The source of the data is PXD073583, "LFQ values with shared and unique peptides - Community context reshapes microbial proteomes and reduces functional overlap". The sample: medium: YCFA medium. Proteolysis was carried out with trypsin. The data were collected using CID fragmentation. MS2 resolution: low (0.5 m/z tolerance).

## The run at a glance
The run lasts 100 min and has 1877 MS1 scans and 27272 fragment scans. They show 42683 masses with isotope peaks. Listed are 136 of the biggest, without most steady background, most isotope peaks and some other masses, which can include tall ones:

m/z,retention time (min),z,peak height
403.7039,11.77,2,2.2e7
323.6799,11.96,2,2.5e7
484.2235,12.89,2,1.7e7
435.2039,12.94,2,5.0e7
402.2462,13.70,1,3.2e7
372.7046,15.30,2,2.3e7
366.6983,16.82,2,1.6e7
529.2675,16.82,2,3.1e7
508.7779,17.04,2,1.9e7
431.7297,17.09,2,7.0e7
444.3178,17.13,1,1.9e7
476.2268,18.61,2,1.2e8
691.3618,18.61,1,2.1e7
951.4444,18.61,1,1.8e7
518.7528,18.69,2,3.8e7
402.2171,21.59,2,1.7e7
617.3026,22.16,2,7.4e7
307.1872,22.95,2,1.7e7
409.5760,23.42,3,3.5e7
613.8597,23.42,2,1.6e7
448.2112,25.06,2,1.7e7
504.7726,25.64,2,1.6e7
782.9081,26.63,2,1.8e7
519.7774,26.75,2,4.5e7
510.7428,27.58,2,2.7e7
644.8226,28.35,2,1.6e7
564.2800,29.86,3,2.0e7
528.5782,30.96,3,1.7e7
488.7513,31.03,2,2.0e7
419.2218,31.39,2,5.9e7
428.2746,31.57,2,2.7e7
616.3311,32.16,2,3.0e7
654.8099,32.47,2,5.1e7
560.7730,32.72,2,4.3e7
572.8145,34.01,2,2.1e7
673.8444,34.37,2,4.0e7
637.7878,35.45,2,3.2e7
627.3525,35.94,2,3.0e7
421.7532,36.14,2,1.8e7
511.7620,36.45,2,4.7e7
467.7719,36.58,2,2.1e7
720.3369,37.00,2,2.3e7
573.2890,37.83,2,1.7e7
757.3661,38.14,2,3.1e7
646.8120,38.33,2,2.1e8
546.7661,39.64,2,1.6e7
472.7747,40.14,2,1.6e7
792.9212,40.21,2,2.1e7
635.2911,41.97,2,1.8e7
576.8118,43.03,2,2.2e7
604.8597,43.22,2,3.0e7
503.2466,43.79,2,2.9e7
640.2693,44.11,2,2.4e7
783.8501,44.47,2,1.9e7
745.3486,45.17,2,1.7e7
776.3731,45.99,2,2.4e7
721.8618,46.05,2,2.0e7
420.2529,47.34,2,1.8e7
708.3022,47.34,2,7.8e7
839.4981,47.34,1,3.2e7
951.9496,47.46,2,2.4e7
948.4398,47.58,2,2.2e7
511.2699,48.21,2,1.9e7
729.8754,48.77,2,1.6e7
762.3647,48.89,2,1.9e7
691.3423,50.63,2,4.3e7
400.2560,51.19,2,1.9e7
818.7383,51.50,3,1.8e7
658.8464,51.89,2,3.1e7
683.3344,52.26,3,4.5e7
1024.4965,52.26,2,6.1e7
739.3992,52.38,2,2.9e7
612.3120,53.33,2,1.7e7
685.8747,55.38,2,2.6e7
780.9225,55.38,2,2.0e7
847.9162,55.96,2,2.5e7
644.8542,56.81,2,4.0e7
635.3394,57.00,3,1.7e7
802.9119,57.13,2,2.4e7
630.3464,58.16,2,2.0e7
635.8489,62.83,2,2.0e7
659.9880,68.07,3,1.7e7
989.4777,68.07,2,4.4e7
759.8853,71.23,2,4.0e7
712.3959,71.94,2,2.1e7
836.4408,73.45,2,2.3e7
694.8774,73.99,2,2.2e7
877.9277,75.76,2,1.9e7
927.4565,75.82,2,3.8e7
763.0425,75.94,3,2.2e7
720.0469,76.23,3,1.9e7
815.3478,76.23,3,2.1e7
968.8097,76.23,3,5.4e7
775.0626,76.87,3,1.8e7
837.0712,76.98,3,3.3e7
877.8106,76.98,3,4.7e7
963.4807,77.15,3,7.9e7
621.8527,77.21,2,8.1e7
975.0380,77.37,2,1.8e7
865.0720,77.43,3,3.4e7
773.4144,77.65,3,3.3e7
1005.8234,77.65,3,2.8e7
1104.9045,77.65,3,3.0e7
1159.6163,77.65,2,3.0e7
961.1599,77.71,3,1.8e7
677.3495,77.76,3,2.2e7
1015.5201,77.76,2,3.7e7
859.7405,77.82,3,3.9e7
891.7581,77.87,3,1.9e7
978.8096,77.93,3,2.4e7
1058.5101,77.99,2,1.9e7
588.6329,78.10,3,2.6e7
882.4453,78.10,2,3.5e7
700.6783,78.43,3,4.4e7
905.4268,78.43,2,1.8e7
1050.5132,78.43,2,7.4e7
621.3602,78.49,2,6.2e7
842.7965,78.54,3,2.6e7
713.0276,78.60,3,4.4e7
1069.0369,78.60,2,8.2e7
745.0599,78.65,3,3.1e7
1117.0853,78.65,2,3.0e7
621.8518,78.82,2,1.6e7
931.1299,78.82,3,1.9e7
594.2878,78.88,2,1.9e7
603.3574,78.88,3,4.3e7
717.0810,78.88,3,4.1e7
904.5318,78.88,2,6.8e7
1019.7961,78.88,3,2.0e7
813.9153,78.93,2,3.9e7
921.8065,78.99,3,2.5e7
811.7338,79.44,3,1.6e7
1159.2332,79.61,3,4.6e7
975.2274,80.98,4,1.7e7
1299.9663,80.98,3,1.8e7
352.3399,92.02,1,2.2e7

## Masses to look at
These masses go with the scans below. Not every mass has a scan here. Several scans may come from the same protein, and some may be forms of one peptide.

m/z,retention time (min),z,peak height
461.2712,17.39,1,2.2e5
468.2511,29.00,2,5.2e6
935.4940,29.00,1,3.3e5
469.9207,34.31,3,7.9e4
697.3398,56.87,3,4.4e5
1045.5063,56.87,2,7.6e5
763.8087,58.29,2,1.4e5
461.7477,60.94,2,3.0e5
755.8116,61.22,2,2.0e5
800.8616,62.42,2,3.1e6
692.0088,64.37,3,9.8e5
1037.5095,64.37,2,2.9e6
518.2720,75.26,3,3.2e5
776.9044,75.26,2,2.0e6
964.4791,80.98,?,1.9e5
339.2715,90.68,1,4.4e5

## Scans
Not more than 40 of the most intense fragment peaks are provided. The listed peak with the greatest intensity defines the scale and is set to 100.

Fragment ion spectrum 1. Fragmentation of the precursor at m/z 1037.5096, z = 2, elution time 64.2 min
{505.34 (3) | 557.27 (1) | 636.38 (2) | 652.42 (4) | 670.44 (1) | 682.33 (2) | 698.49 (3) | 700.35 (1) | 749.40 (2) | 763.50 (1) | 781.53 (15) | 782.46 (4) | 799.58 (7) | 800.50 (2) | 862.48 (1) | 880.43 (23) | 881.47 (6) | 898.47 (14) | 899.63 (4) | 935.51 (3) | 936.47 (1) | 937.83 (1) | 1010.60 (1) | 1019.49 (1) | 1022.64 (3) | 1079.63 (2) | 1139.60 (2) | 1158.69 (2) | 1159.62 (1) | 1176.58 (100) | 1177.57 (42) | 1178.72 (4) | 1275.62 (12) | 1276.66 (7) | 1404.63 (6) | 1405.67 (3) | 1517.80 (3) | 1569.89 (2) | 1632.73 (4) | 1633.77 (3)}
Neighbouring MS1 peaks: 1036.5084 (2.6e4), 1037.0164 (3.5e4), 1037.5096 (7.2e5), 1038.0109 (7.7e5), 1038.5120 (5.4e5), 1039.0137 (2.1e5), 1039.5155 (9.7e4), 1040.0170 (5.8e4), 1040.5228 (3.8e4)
Fragment ions:
505.34: y5
636.38: y6
652.42: b7-H2O
670.44: b7
749.40: y7
781.53: b8-H2O
782.46: b8-H2O iso1
799.58: b8
800.50: b8 iso1
880.43: b9-H2O
881.47: b9-H2O iso1
898.47: b9
899.63: b9 iso1
935.51: y9
936.47: y9 iso1
1022.64: y10
1139.60: b12
1158.69: y12-H2O
1176.58: y12
1177.57: y12 iso1
1275.62: y13
1276.66: y13 iso1
1404.63: y14
1405.67: y14 iso1
1517.80: y15
1569.89: b16
1632.73: y16
1633.77: y16 iso1
Peptide: TVAAVDLEVPGSGELMGGSER
Reliability: 99%
Source protein: Asparagine--tRNA ligase (asnS, A0A1M6A1A2, Butyrivibrio fibrisolvens)

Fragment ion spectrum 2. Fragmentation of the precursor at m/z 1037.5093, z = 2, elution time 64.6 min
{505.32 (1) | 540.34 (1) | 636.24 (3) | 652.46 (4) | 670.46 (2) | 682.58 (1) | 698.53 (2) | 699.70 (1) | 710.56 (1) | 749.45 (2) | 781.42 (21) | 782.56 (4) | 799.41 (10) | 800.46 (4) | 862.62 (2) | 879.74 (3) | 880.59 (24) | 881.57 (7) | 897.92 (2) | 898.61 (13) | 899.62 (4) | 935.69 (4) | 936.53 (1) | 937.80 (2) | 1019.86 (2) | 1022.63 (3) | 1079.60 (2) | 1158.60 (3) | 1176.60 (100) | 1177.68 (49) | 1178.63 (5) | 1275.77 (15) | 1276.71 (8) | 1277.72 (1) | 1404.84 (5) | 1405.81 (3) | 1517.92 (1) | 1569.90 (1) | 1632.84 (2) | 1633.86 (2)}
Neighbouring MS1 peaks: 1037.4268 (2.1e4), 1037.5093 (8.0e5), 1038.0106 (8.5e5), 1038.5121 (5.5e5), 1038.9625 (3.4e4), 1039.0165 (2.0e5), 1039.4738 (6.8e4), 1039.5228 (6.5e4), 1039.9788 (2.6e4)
Same precursor as scan 1 and at about the same time. Recurring here: that scan's y6, y7, y9, y10, y12, y13, y14 and y16.
Fragment ions:
505.32: y5
636.24: y6
652.46: b7-H2O
749.45: y7
781.42: b8-H2O
782.56: b8-H2O iso1
799.41: b8
800.46: b8 iso1
880.59: b9-H2O
881.57: b9-H2O iso1
898.61: b9
899.62: b9 iso1
935.69: y9
936.53: y9 iso1
1022.63: y10
1158.60: y12-H2O
1176.60: y12
1177.68: y12 iso1
1275.77: y13
1276.71: y13 iso1
1404.84: y14
1405.81: y14 iso1
1569.90: b16
1632.84: y16
1633.86: y16 iso1
Peptide: TVAAVDLEVPGSGELMGGSER
Reliability: 99%
Source protein: Asparagine--tRNA ligase (asnS, A0A1M6A1A2, Butyrivibrio fibrisolvens)

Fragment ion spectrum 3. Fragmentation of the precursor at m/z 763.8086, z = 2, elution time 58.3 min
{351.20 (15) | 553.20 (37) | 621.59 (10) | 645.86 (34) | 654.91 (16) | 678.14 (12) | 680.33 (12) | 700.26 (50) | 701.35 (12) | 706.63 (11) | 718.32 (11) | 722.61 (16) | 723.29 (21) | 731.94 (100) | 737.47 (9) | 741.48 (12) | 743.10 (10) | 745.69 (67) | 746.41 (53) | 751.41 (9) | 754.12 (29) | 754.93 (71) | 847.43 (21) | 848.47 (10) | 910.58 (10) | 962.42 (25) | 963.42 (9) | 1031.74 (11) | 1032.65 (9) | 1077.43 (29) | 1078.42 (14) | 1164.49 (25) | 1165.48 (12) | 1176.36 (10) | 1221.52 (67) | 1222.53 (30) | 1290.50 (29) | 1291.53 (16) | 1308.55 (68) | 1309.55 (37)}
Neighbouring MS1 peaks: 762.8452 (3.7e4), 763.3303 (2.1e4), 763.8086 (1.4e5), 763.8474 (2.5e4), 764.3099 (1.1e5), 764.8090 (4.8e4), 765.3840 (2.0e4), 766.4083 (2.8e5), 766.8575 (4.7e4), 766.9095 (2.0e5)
Fragment ions:
351.20: y3
553.20: y5
654.91: y12^2
680.33: b7
700.26: y6
701.35: y6 iso1
754.93: parent-H2O^2
847.43: y7
848.47: y7 iso1
962.42: y8
963.42: y8 iso1
1077.43: y9
1078.42: y9 iso1
1164.49: y10
1165.48: y10 iso1
1176.36: b11
1221.52: y11
1222.53: y11 iso1
1290.50: y12-H2O
1308.55: y12
1309.55: y12 iso1
Peptide: M[+15.9949]ASGSDDFFSDGFK
Reliability: 99%
Source protein: Diaminopimelate decarboxylase (SAMN02745229_03873, A0A1M6FA70, Butyrivibrio fibrisolvens)

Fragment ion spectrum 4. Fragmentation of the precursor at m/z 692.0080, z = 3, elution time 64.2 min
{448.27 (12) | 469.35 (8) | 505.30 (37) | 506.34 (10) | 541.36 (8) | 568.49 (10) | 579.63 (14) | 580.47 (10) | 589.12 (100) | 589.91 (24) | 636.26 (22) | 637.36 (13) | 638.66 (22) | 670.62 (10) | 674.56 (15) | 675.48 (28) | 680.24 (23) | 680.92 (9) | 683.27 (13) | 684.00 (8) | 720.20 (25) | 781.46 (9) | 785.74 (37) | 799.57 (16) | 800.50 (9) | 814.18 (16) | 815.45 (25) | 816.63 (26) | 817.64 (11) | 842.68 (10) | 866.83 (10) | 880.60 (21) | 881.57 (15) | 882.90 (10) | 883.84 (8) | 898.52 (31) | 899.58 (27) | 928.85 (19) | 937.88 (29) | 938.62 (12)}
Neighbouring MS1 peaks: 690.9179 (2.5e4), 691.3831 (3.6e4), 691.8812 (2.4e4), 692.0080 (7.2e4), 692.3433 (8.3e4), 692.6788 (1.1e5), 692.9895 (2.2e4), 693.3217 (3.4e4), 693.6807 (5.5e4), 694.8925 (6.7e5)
Same neutral mass as scan 2, in a different charge state and at about the same time. Shared peaks include scan 2's b9, y5 and y6.
Fragment ions:
448.27: y4
505.30: y5
506.34: y5 iso1
589.12: y12^2
636.26: y6
720.20: b15^2
781.46: b8-H2O
785.74: b16^2
814.18: b17^2
842.68: b18^2
898.52: b9
Peptide: TVAAVDLEVPGSGELMGGSER
Reliability: 90%
Source protein: Asparagine--tRNA ligase (asnS, A0A1M6A1A2, Butyrivibrio fibrisolvens)

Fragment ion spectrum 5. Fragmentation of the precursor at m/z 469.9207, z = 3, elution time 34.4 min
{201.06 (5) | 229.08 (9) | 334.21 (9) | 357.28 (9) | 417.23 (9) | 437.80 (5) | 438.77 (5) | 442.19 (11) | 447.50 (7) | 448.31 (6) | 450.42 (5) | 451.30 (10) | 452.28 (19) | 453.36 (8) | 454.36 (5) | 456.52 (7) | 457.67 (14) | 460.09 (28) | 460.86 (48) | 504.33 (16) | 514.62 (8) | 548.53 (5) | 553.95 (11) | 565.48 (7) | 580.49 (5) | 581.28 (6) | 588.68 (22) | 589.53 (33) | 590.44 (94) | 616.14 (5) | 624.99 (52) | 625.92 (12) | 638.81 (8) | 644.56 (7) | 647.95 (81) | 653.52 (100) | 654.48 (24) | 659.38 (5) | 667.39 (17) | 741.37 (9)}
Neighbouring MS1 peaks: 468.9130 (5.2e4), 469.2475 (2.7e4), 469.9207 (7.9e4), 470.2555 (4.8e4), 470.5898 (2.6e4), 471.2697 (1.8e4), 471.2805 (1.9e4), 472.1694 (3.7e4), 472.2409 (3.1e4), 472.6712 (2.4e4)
Fragment ions:
229.08: b2
334.21: y6^2
417.23: y4
504.33: y5 or y9^2
581.28: y11-H2O^2
590.44: y11^2
638.81: y12-H2O^2
647.95: y12^2
667.39: y6
741.37: b7
Peptide: IDGDKIVYSGVNK
Reliability: 90%
Source protein: Diaminopimelate decarboxylase (SAMN02745229_03873, A0A1M6FA70, Butyrivibrio fibrisolvens)

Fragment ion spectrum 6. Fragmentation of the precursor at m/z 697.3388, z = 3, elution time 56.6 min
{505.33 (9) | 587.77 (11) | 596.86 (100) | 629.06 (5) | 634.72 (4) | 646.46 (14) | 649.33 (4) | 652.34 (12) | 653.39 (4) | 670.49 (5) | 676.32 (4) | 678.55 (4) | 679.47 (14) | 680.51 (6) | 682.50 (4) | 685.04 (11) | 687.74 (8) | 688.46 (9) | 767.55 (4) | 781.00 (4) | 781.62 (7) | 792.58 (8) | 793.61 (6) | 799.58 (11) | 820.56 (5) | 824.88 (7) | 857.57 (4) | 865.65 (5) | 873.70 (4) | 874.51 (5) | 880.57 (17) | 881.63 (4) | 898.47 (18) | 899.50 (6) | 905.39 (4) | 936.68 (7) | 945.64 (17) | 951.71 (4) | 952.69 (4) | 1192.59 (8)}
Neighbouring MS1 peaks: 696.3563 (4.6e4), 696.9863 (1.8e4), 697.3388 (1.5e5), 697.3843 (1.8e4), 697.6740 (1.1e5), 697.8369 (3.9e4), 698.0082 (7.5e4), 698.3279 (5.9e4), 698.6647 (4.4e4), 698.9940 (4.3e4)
Against scan 1, this peptide measures about 15.99 Da heavier. Recurring here: scan 1's b7, b8, b9 and y5. Shifted by that mass: that scan's y6 to 652.34, y12 to 1192.59.
Fragment ions:
505.33: y5
587.77: y12-H2O^2
596.86: y12^2
646.46: y13^2
652.34: y6
653.39: y6 iso1
670.49: b7
767.55: y15^2
799.58: b8
824.88: y16^2
874.51: y17^2
880.57: b9-H2O
881.63: b9-H2O iso1
898.47: b9
899.50: b9 iso1
945.64: y19^2
1192.59: y12
Peptide: TVAAVDLEVPGSGELM[+15.9949]GGSER
Reliability: 99%
Source protein: Asparagine--tRNA ligase (asnS, A0A1M6A1A2, Butyrivibrio fibrisolvens)

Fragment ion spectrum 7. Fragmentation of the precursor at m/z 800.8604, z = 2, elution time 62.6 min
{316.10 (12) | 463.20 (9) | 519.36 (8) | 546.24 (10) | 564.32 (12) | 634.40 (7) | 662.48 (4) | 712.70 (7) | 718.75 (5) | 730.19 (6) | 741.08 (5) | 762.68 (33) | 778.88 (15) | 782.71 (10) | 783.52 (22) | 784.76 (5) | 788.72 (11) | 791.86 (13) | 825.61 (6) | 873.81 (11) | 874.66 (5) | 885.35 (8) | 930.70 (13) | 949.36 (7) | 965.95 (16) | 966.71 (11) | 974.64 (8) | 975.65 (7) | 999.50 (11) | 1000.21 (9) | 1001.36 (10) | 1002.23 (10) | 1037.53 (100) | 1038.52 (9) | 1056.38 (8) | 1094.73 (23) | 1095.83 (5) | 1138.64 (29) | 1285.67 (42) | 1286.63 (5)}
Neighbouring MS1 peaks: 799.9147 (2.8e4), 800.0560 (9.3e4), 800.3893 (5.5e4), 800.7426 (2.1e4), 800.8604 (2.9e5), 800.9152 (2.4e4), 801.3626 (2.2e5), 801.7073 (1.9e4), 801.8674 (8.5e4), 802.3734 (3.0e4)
Fragment ions:
316.10: b2
463.20: b3
519.36: y9^2
546.24: b4-H2O
564.32: b4
634.40: y11-H2O^2
662.48: y6
791.86: parent-H2O^2
825.61: y7
1037.53: y9
1038.52: y9 iso1
1138.64: y10
1285.67: y11
1286.63: y11 iso1
Peptide: WEFTPDYESDIAK
Reliability: 90%
Source protein: Asparagine--tRNA ligase (asnS, A0A1M6A1A2, Butyrivibrio fibrisolvens)

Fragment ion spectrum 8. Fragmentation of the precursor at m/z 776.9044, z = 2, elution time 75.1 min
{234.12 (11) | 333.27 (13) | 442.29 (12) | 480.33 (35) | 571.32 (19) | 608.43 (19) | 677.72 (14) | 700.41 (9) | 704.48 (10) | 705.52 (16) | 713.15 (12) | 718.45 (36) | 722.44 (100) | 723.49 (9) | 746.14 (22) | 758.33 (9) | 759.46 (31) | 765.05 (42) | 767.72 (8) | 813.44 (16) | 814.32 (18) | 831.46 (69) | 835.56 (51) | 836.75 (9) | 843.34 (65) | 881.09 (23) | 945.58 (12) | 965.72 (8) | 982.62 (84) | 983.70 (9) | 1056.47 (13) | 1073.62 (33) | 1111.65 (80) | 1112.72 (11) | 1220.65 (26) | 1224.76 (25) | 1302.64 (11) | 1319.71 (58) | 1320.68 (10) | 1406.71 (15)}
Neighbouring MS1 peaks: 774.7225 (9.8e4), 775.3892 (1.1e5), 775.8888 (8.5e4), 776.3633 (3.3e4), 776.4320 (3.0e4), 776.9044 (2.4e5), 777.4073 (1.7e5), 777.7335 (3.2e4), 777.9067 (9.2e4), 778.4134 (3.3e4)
Fragment ions:
234.12: y2
333.27: y3
442.29: b5
480.33: y4
571.32: b6
608.43: y5
677.72: y11^2
700.41: b7-H2O
704.48: y6-H2O
713.15: y12^2
718.45: b7
722.44: y6
723.49: y6 iso1
767.72: parent-H2O^2
813.44: b8-H2O
831.46: b8
835.56: y7
836.75: y7 iso1
945.58: b9
982.62: y8
983.70: y8 iso1
1056.47: b10-NH3
1073.62: b10
1111.65: y9
1112.72: y9 iso1
1220.65: b11
1224.76: y10
1302.64: b12-NH3
1319.71: b12
1320.68: b12 iso1
1406.71: b13
Peptide: GAAEIEFLNQFVSK
Reliability: 99%
Source protein: Asparagine--tRNA ligase (asnS, A0A1M6A1A2, Butyrivibrio fibrisolvens)

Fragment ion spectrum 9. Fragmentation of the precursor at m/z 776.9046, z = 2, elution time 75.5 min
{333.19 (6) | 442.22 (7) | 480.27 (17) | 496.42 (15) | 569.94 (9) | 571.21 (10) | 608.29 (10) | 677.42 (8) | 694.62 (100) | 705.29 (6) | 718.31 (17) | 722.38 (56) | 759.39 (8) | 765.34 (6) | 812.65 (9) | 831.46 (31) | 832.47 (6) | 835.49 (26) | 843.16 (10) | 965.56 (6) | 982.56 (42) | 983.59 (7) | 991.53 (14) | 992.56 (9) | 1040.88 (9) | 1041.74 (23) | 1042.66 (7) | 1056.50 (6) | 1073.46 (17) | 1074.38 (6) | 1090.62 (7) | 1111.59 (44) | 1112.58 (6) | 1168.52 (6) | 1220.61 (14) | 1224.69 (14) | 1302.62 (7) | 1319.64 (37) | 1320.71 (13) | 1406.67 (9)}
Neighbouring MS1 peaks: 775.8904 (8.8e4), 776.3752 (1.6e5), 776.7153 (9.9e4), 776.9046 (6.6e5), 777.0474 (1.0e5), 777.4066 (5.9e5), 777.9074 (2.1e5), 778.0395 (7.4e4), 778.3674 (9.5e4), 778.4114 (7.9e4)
Same precursor as scan 8 and at about the same time. Shared peaks include scan 8's y4, y5, y6, y7, y8, y9, y10 and y11^2.
Fragment ions:
333.19: y3
442.22: b5
480.27: y4
571.21: b6
608.29: y5
677.42: y11^2
705.29: y6-NH3
718.31: b7
722.38: y6
831.46: b8
832.47: b8 iso1
835.49: y7
965.56: y8-NH3
982.56: y8
983.59: y8 iso1
1056.50: b10-NH3
1073.46: b10
1074.38: b10 iso1
1111.59: y9
1112.58: y9 iso1
1220.61: b11
1224.69: y10
1302.62: b12-NH3
1319.64: b12
1320.71: b12 iso1
1406.67: b13
Peptide: GAAEIEFLNQFVSK
Reliability: 99%
Source protein: Asparagine--tRNA ligase (asnS, A0A1M6A1A2, Butyrivibrio fibrisolvens)

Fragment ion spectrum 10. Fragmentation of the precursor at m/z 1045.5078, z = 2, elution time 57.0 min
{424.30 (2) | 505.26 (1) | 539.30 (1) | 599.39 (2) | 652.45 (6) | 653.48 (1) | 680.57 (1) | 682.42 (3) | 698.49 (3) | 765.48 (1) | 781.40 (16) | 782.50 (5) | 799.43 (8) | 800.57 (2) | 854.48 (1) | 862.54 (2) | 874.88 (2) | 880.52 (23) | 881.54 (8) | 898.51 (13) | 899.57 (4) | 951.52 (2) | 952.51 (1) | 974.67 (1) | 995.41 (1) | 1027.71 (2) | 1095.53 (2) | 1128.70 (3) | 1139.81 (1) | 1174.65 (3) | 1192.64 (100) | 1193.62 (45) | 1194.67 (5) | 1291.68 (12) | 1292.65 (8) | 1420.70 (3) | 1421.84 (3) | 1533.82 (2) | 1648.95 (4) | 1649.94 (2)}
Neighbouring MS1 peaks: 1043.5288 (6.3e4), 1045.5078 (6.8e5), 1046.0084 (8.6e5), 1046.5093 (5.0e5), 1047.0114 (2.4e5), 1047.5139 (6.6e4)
The same neutral mass as scan 6, at another charge and at about the same time. Recurring here: that scan's b8, b9 and y12.
Fragment ions:
424.30: b5-H2O
765.48: y7
781.40: b8-H2O
799.43: b8
800.57: b8 iso1
880.52: b9-H2O
881.54: b9-H2O iso1
898.51: b9
899.57: b9 iso1
951.52: y9
952.51: y9 iso1
1095.53: y11
1174.65: y12-H2O
1192.64: y12
1193.62: y12 iso1
1291.68: y13
1292.65: y13 iso1
1420.70: y14
1533.82: y15
1648.95: y16
1649.94: y16 iso1
Peptide: TVAAVDLEVPGSGELM[+15.9949]GGSER
Reliability: 99%
Source protein: Asparagine--tRNA ligase (asnS, A0A1M6A1A2, Butyrivibrio fibrisolvens)

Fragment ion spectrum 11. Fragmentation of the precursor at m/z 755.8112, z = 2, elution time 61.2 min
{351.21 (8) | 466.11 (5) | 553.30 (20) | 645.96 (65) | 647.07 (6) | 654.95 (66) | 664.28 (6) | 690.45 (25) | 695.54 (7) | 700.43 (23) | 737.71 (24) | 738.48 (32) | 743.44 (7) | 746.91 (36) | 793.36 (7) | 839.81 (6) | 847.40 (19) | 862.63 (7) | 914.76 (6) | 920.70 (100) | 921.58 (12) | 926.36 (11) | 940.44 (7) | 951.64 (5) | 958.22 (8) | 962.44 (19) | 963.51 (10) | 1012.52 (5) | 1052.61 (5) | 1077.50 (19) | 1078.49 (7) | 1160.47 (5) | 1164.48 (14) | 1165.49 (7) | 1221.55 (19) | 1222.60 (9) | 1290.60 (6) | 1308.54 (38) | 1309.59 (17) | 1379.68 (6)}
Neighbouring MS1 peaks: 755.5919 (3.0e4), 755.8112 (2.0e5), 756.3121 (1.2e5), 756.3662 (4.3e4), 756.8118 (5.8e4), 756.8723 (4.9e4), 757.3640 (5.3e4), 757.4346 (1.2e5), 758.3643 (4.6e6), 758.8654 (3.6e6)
Relative to scan 3, the neutral mass is about 15.99 Da lighter. Recurring here: that scan's y6, y7, y8, y9, y10, y11, y12 and y12^2. Moved by the same mass: scan 3's b7 to 664.28, b11 to 1160.47.
Fragment ions:
351.21: y3
466.11: y4
553.30: y5
645.96: y12-H2O^2
654.95: y12^2
664.28: b7
690.45: y13^2
700.43: y6
746.91: parent-H2O^2
793.36: b8-H2O
847.40: y7
940.44: b9-H2O
962.44: y8
963.51: y8 iso1
1077.50: y9
1078.49: y9 iso1
1160.47: b11
1164.48: y10
1165.49: y10 iso1
1221.55: y11
1222.60: y11 iso1
1290.60: y12-H2O
1308.54: y12
1309.59: y12 iso1
1379.68: y13
Peptide: MASGSDDFFSDGFK
Reliability: 99%
Source protein: Diaminopimelate decarboxylase (SAMN02745229_03873, A0A1M6FA70, Butyrivibrio fibrisolvens)

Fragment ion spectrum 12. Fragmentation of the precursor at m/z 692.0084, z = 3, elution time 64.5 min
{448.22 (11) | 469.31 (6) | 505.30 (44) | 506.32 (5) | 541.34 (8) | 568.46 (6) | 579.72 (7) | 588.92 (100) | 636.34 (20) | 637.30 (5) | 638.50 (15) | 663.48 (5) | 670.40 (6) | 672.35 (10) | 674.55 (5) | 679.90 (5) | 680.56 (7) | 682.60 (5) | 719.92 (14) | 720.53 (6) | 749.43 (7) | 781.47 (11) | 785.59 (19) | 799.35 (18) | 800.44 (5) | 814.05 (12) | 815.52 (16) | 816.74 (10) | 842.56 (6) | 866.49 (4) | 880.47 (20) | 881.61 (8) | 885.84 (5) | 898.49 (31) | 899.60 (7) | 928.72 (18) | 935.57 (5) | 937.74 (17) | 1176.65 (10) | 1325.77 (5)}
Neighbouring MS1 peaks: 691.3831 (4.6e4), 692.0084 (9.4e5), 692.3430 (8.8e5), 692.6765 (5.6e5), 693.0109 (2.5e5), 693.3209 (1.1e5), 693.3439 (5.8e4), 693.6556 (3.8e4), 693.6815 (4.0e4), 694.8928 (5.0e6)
The same neutral mass as scan 2, in a different charge state and at about the same time. The peaks in common include that scan's b8, b9, y5, y6, y7, y9 and y12.
Fragment ions:
448.22: y4
505.30: y5
506.32: y5 iso1
588.92: y12^2
636.34: y6
637.30: y6 iso1
638.50: y13^2
663.48: b14^2
670.40: b7
719.92: b15^2
749.43: y7
781.47: b8-H2O
785.59: b16^2
799.35: b8
800.44: b8 iso1
814.05: b17^2
842.56: b18^2
866.49: y17^2
880.47: b9-H2O
881.61: b9-H2O iso1
898.49: b9
899.60: b9 iso1
928.72: y19-H2O^2
935.57: y9
937.74: y19^2
1176.65: y12
1325.77: b14
Peptide: TVAAVDLEVPGSGELMGGSER
Reliability: 99%
Source protein: Asparagine--tRNA ligase (asnS, A0A1M6A1A2, Butyrivibrio fibrisolvens)

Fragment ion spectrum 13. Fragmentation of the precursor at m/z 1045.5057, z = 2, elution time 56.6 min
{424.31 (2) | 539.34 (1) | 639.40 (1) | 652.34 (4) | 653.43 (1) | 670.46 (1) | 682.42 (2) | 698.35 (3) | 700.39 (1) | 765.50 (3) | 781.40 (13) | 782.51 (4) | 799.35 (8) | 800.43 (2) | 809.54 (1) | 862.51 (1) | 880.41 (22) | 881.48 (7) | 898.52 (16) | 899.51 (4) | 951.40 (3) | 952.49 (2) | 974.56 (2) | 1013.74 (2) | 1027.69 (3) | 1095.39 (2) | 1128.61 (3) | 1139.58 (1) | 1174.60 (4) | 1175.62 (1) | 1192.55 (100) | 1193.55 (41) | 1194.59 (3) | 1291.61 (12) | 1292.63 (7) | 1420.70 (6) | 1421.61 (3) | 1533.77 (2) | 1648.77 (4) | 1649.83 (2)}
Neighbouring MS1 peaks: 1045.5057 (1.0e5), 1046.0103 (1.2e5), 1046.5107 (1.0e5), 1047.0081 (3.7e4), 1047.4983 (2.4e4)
The same neutral mass as scan 6, at another charge and at about the same time. Recurring here: that scan's b8, b9, y6 and y12.
Fragment ions:
424.31: b5-H2O
539.34: b6-H2O
652.34: y6
653.43: y6 iso1
765.50: y7
781.40: b8-H2O
782.51: b8-H2O iso1
799.35: b8
800.43: b8 iso1
880.41: b9-H2O
898.52: b9
899.51: b9 iso1
951.40: y9
952.49: y9 iso1
1139.58: b12
1174.60: y12-H2O
1192.55: y12
1193.55: y12 iso1
1291.61: y13
1292.63: y13 iso1
1533.77: y15
1648.77: y16
1649.83: y16 iso1
Peptide: TVAAVDLEVPGSGELM[+15.9949]GGSER
Reliability: 90%
Source protein: Asparagine--tRNA ligase (asnS, A0A1M6A1A2, Butyrivibrio fibrisolvens)

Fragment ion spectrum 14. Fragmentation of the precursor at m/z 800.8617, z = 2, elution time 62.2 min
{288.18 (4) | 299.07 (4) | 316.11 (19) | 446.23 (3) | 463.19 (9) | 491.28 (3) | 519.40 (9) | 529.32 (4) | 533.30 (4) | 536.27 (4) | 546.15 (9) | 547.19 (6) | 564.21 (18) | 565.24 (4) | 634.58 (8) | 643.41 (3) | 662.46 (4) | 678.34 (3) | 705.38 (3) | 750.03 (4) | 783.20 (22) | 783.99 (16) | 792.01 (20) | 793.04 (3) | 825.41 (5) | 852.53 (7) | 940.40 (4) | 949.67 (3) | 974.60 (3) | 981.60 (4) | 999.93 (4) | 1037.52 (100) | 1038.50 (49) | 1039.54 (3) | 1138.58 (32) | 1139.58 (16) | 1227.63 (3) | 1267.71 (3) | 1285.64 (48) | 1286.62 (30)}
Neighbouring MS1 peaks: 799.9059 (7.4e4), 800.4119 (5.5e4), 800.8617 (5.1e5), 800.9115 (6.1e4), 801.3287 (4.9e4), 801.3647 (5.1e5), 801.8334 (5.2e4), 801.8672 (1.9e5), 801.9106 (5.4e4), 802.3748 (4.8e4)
The same precursor as scan 7 and at about the same time. The peaks in common include that scan's b3, b4, y6, y7, y9, y9^2, y10 and y11.
Fragment ions:
288.18: a2
299.07: b2-NH3
316.11: b2
446.23: y4
463.19: b3
519.40: y9^2
533.30: y5
536.27: a4
546.15: b4-H2O
564.21: b4
565.24: b4 iso1
662.46: y6
792.01: parent-H2O^2
825.41: y7
940.40: y8
1037.52: y9
1038.50: y9 iso1
1138.58: y10
1139.58: y10 iso1
1267.71: y11-H2O
1285.64: y11
1286.62: y11 iso1
Peptide: WEFTPDYESDIAK
Reliability: 99%
Source protein: Asparagine--tRNA ligase (asnS, A0A1M6A1A2, Butyrivibrio fibrisolvens)

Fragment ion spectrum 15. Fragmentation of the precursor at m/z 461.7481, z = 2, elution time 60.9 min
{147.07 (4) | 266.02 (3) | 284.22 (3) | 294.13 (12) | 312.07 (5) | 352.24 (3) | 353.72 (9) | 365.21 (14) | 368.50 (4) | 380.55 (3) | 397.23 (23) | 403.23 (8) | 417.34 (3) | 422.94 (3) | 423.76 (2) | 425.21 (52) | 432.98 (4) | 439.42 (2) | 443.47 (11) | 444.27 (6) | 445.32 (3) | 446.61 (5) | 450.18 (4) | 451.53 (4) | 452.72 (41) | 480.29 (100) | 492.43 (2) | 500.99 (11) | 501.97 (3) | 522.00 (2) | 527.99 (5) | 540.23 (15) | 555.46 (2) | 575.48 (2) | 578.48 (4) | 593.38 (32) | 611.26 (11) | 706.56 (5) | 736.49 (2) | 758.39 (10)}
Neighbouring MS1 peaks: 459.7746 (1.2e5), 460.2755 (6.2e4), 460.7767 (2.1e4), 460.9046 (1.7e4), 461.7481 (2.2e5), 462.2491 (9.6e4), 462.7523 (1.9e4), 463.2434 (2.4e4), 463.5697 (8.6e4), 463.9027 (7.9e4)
Fragment ions:
147.07: y1
294.13: y2
312.07: b3-H2O
353.72: y6^2
365.21: y3
397.23: y7^2
425.21: b4-H2O
443.47: b4
452.72: parent-H2O^2
480.29: y4
540.23: b5-H2O
575.48: y5-H2O
593.38: y5
611.26: b6-H2O
706.56: y6
758.39: b7-H2O
Peptide: ESIIDAFK
Reliability: 99%
Source protein: Diaminopimelate decarboxylase (SAMN02745229_03873, A0A1M6FA70, Butyrivibrio fibrisolvens)

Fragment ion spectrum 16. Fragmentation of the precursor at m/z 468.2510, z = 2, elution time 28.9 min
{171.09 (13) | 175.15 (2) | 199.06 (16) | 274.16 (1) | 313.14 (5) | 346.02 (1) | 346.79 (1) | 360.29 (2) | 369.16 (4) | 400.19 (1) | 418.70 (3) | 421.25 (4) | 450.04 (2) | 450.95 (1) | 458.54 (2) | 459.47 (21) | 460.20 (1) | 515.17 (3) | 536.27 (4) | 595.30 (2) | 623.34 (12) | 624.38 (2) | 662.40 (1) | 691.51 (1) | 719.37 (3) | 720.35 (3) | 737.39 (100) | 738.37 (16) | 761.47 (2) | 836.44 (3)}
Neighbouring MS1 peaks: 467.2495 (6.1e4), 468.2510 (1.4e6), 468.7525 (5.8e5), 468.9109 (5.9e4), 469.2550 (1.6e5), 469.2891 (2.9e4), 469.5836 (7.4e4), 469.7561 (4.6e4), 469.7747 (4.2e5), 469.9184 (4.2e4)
Fragment ions:
171.09: a2
175.15: y1
199.06: b2
274.16: y2
313.14: b3
369.16: y6^2
400.19: b4
418.70: y7^2
421.25: y3
459.47: parent-H2O^2
515.17: b5
536.27: y4
623.34: y5
624.38: y5 iso1
719.37: y6-H2O
737.39: y6
738.37: y6 iso1
761.47: b7
836.44: y7
Peptide: VVNSDFVR
Reliability: 99%
Source protein: Asparagine--tRNA ligase (asnS, A0A1M6A1A2, Butyrivibrio fibrisolvens)

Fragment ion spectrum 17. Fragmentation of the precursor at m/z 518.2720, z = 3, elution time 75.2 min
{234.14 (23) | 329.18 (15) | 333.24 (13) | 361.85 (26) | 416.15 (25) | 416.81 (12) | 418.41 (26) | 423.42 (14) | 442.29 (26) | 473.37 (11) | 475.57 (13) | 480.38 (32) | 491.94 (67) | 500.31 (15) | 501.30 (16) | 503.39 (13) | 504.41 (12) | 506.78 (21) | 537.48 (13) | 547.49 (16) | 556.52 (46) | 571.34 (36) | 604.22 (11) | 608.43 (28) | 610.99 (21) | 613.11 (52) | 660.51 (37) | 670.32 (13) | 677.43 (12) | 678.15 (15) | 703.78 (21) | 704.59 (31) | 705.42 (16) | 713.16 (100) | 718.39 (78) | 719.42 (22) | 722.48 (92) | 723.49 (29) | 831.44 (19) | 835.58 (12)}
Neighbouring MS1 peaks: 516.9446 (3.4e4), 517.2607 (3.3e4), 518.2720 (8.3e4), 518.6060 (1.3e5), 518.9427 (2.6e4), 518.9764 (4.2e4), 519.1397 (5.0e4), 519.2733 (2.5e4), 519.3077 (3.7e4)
Same neutral mass as scan 8, at another charge and at about the same time. Shared peaks include that scan's y2, y3, y4, y5, y6, y7, y11^2 and y12^2.
Fragment ions:
234.14: y2
329.18: b4
333.24: y3
361.85: y6^2
418.41: y7^2
442.29: b5
473.37: b9^2
480.38: y4
491.94: y8^2
537.48: b10^2
547.49: y9-H2O^2
556.52: y9^2
571.34: b6
608.43: y5
610.99: b11^2
613.11: y10^2
660.51: b12^2
677.43: y11^2
713.16: y12^2
718.39: b7
719.42: b7 iso1
722.48: y6
723.49: y6 iso1
831.44: b8
835.58: y7
Peptide: GAAEIEFLNQFVSK
Reliability: 99%
Source protein: Asparagine--tRNA ligase (asnS, A0A1M6A1A2, Butyrivibrio fibrisolvens)

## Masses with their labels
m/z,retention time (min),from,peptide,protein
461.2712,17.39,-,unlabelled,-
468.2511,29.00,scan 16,VVNSDFVR,asnS
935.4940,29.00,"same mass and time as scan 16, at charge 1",VVNSDFVR,asnS
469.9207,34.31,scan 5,IDGDKIVYSGVNK,Diaminopimelate decarboxylase (A0A1M6FA70)
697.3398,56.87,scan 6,TVAAVDLEVPGSGELM[+15.9949]GGSER,asnS
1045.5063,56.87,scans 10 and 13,TVAAVDLEVPGSGELM[+15.9949]GGSER,asnS
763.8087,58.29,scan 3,M[+15.9949]ASGSDDFFSDGFK,Diaminopimelate decarboxylase (A0A1M6FA70)
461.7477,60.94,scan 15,ESIIDAFK,Diaminopimelate decarboxylase (A0A1M6FA70)
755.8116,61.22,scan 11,MASGSDDFFSDGFK,Diaminopimelate decarboxylase (A0A1M6FA70)
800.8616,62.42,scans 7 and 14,WEFTPDYESDIAK,asnS
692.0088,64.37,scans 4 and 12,TVAAVDLEVPGSGELMGGSER,asnS
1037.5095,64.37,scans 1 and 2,TVAAVDLEVPGSGELMGGSER,asnS
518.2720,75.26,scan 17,GAAEIEFLNQFVSK,asnS
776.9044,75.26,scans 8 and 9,GAAEIEFLNQFVSK,asnS
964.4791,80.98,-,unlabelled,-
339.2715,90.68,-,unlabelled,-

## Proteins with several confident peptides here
- Scans 1, 2, 4, 6, 7, 8, 9, 10, 12, 13, 14, 16 and 17: 4 peptides of Asparagine--tRNA ligase (asnS, A0A1M6A1A2, Butyrivibrio fibrisolvens). These scans cover residues 272-285, 294-301, 318-330 and 366-386 of its 456 residues.
- Scans 3, 5, 11 and 15: 3 peptides of Diaminopimelate decarboxylase (SAMN02745229_03873, A0A1M6FA70, Butyrivibrio fibrisolvens). These scans cover residues 80-92, 95-102 and 145-158 of its 423 residues.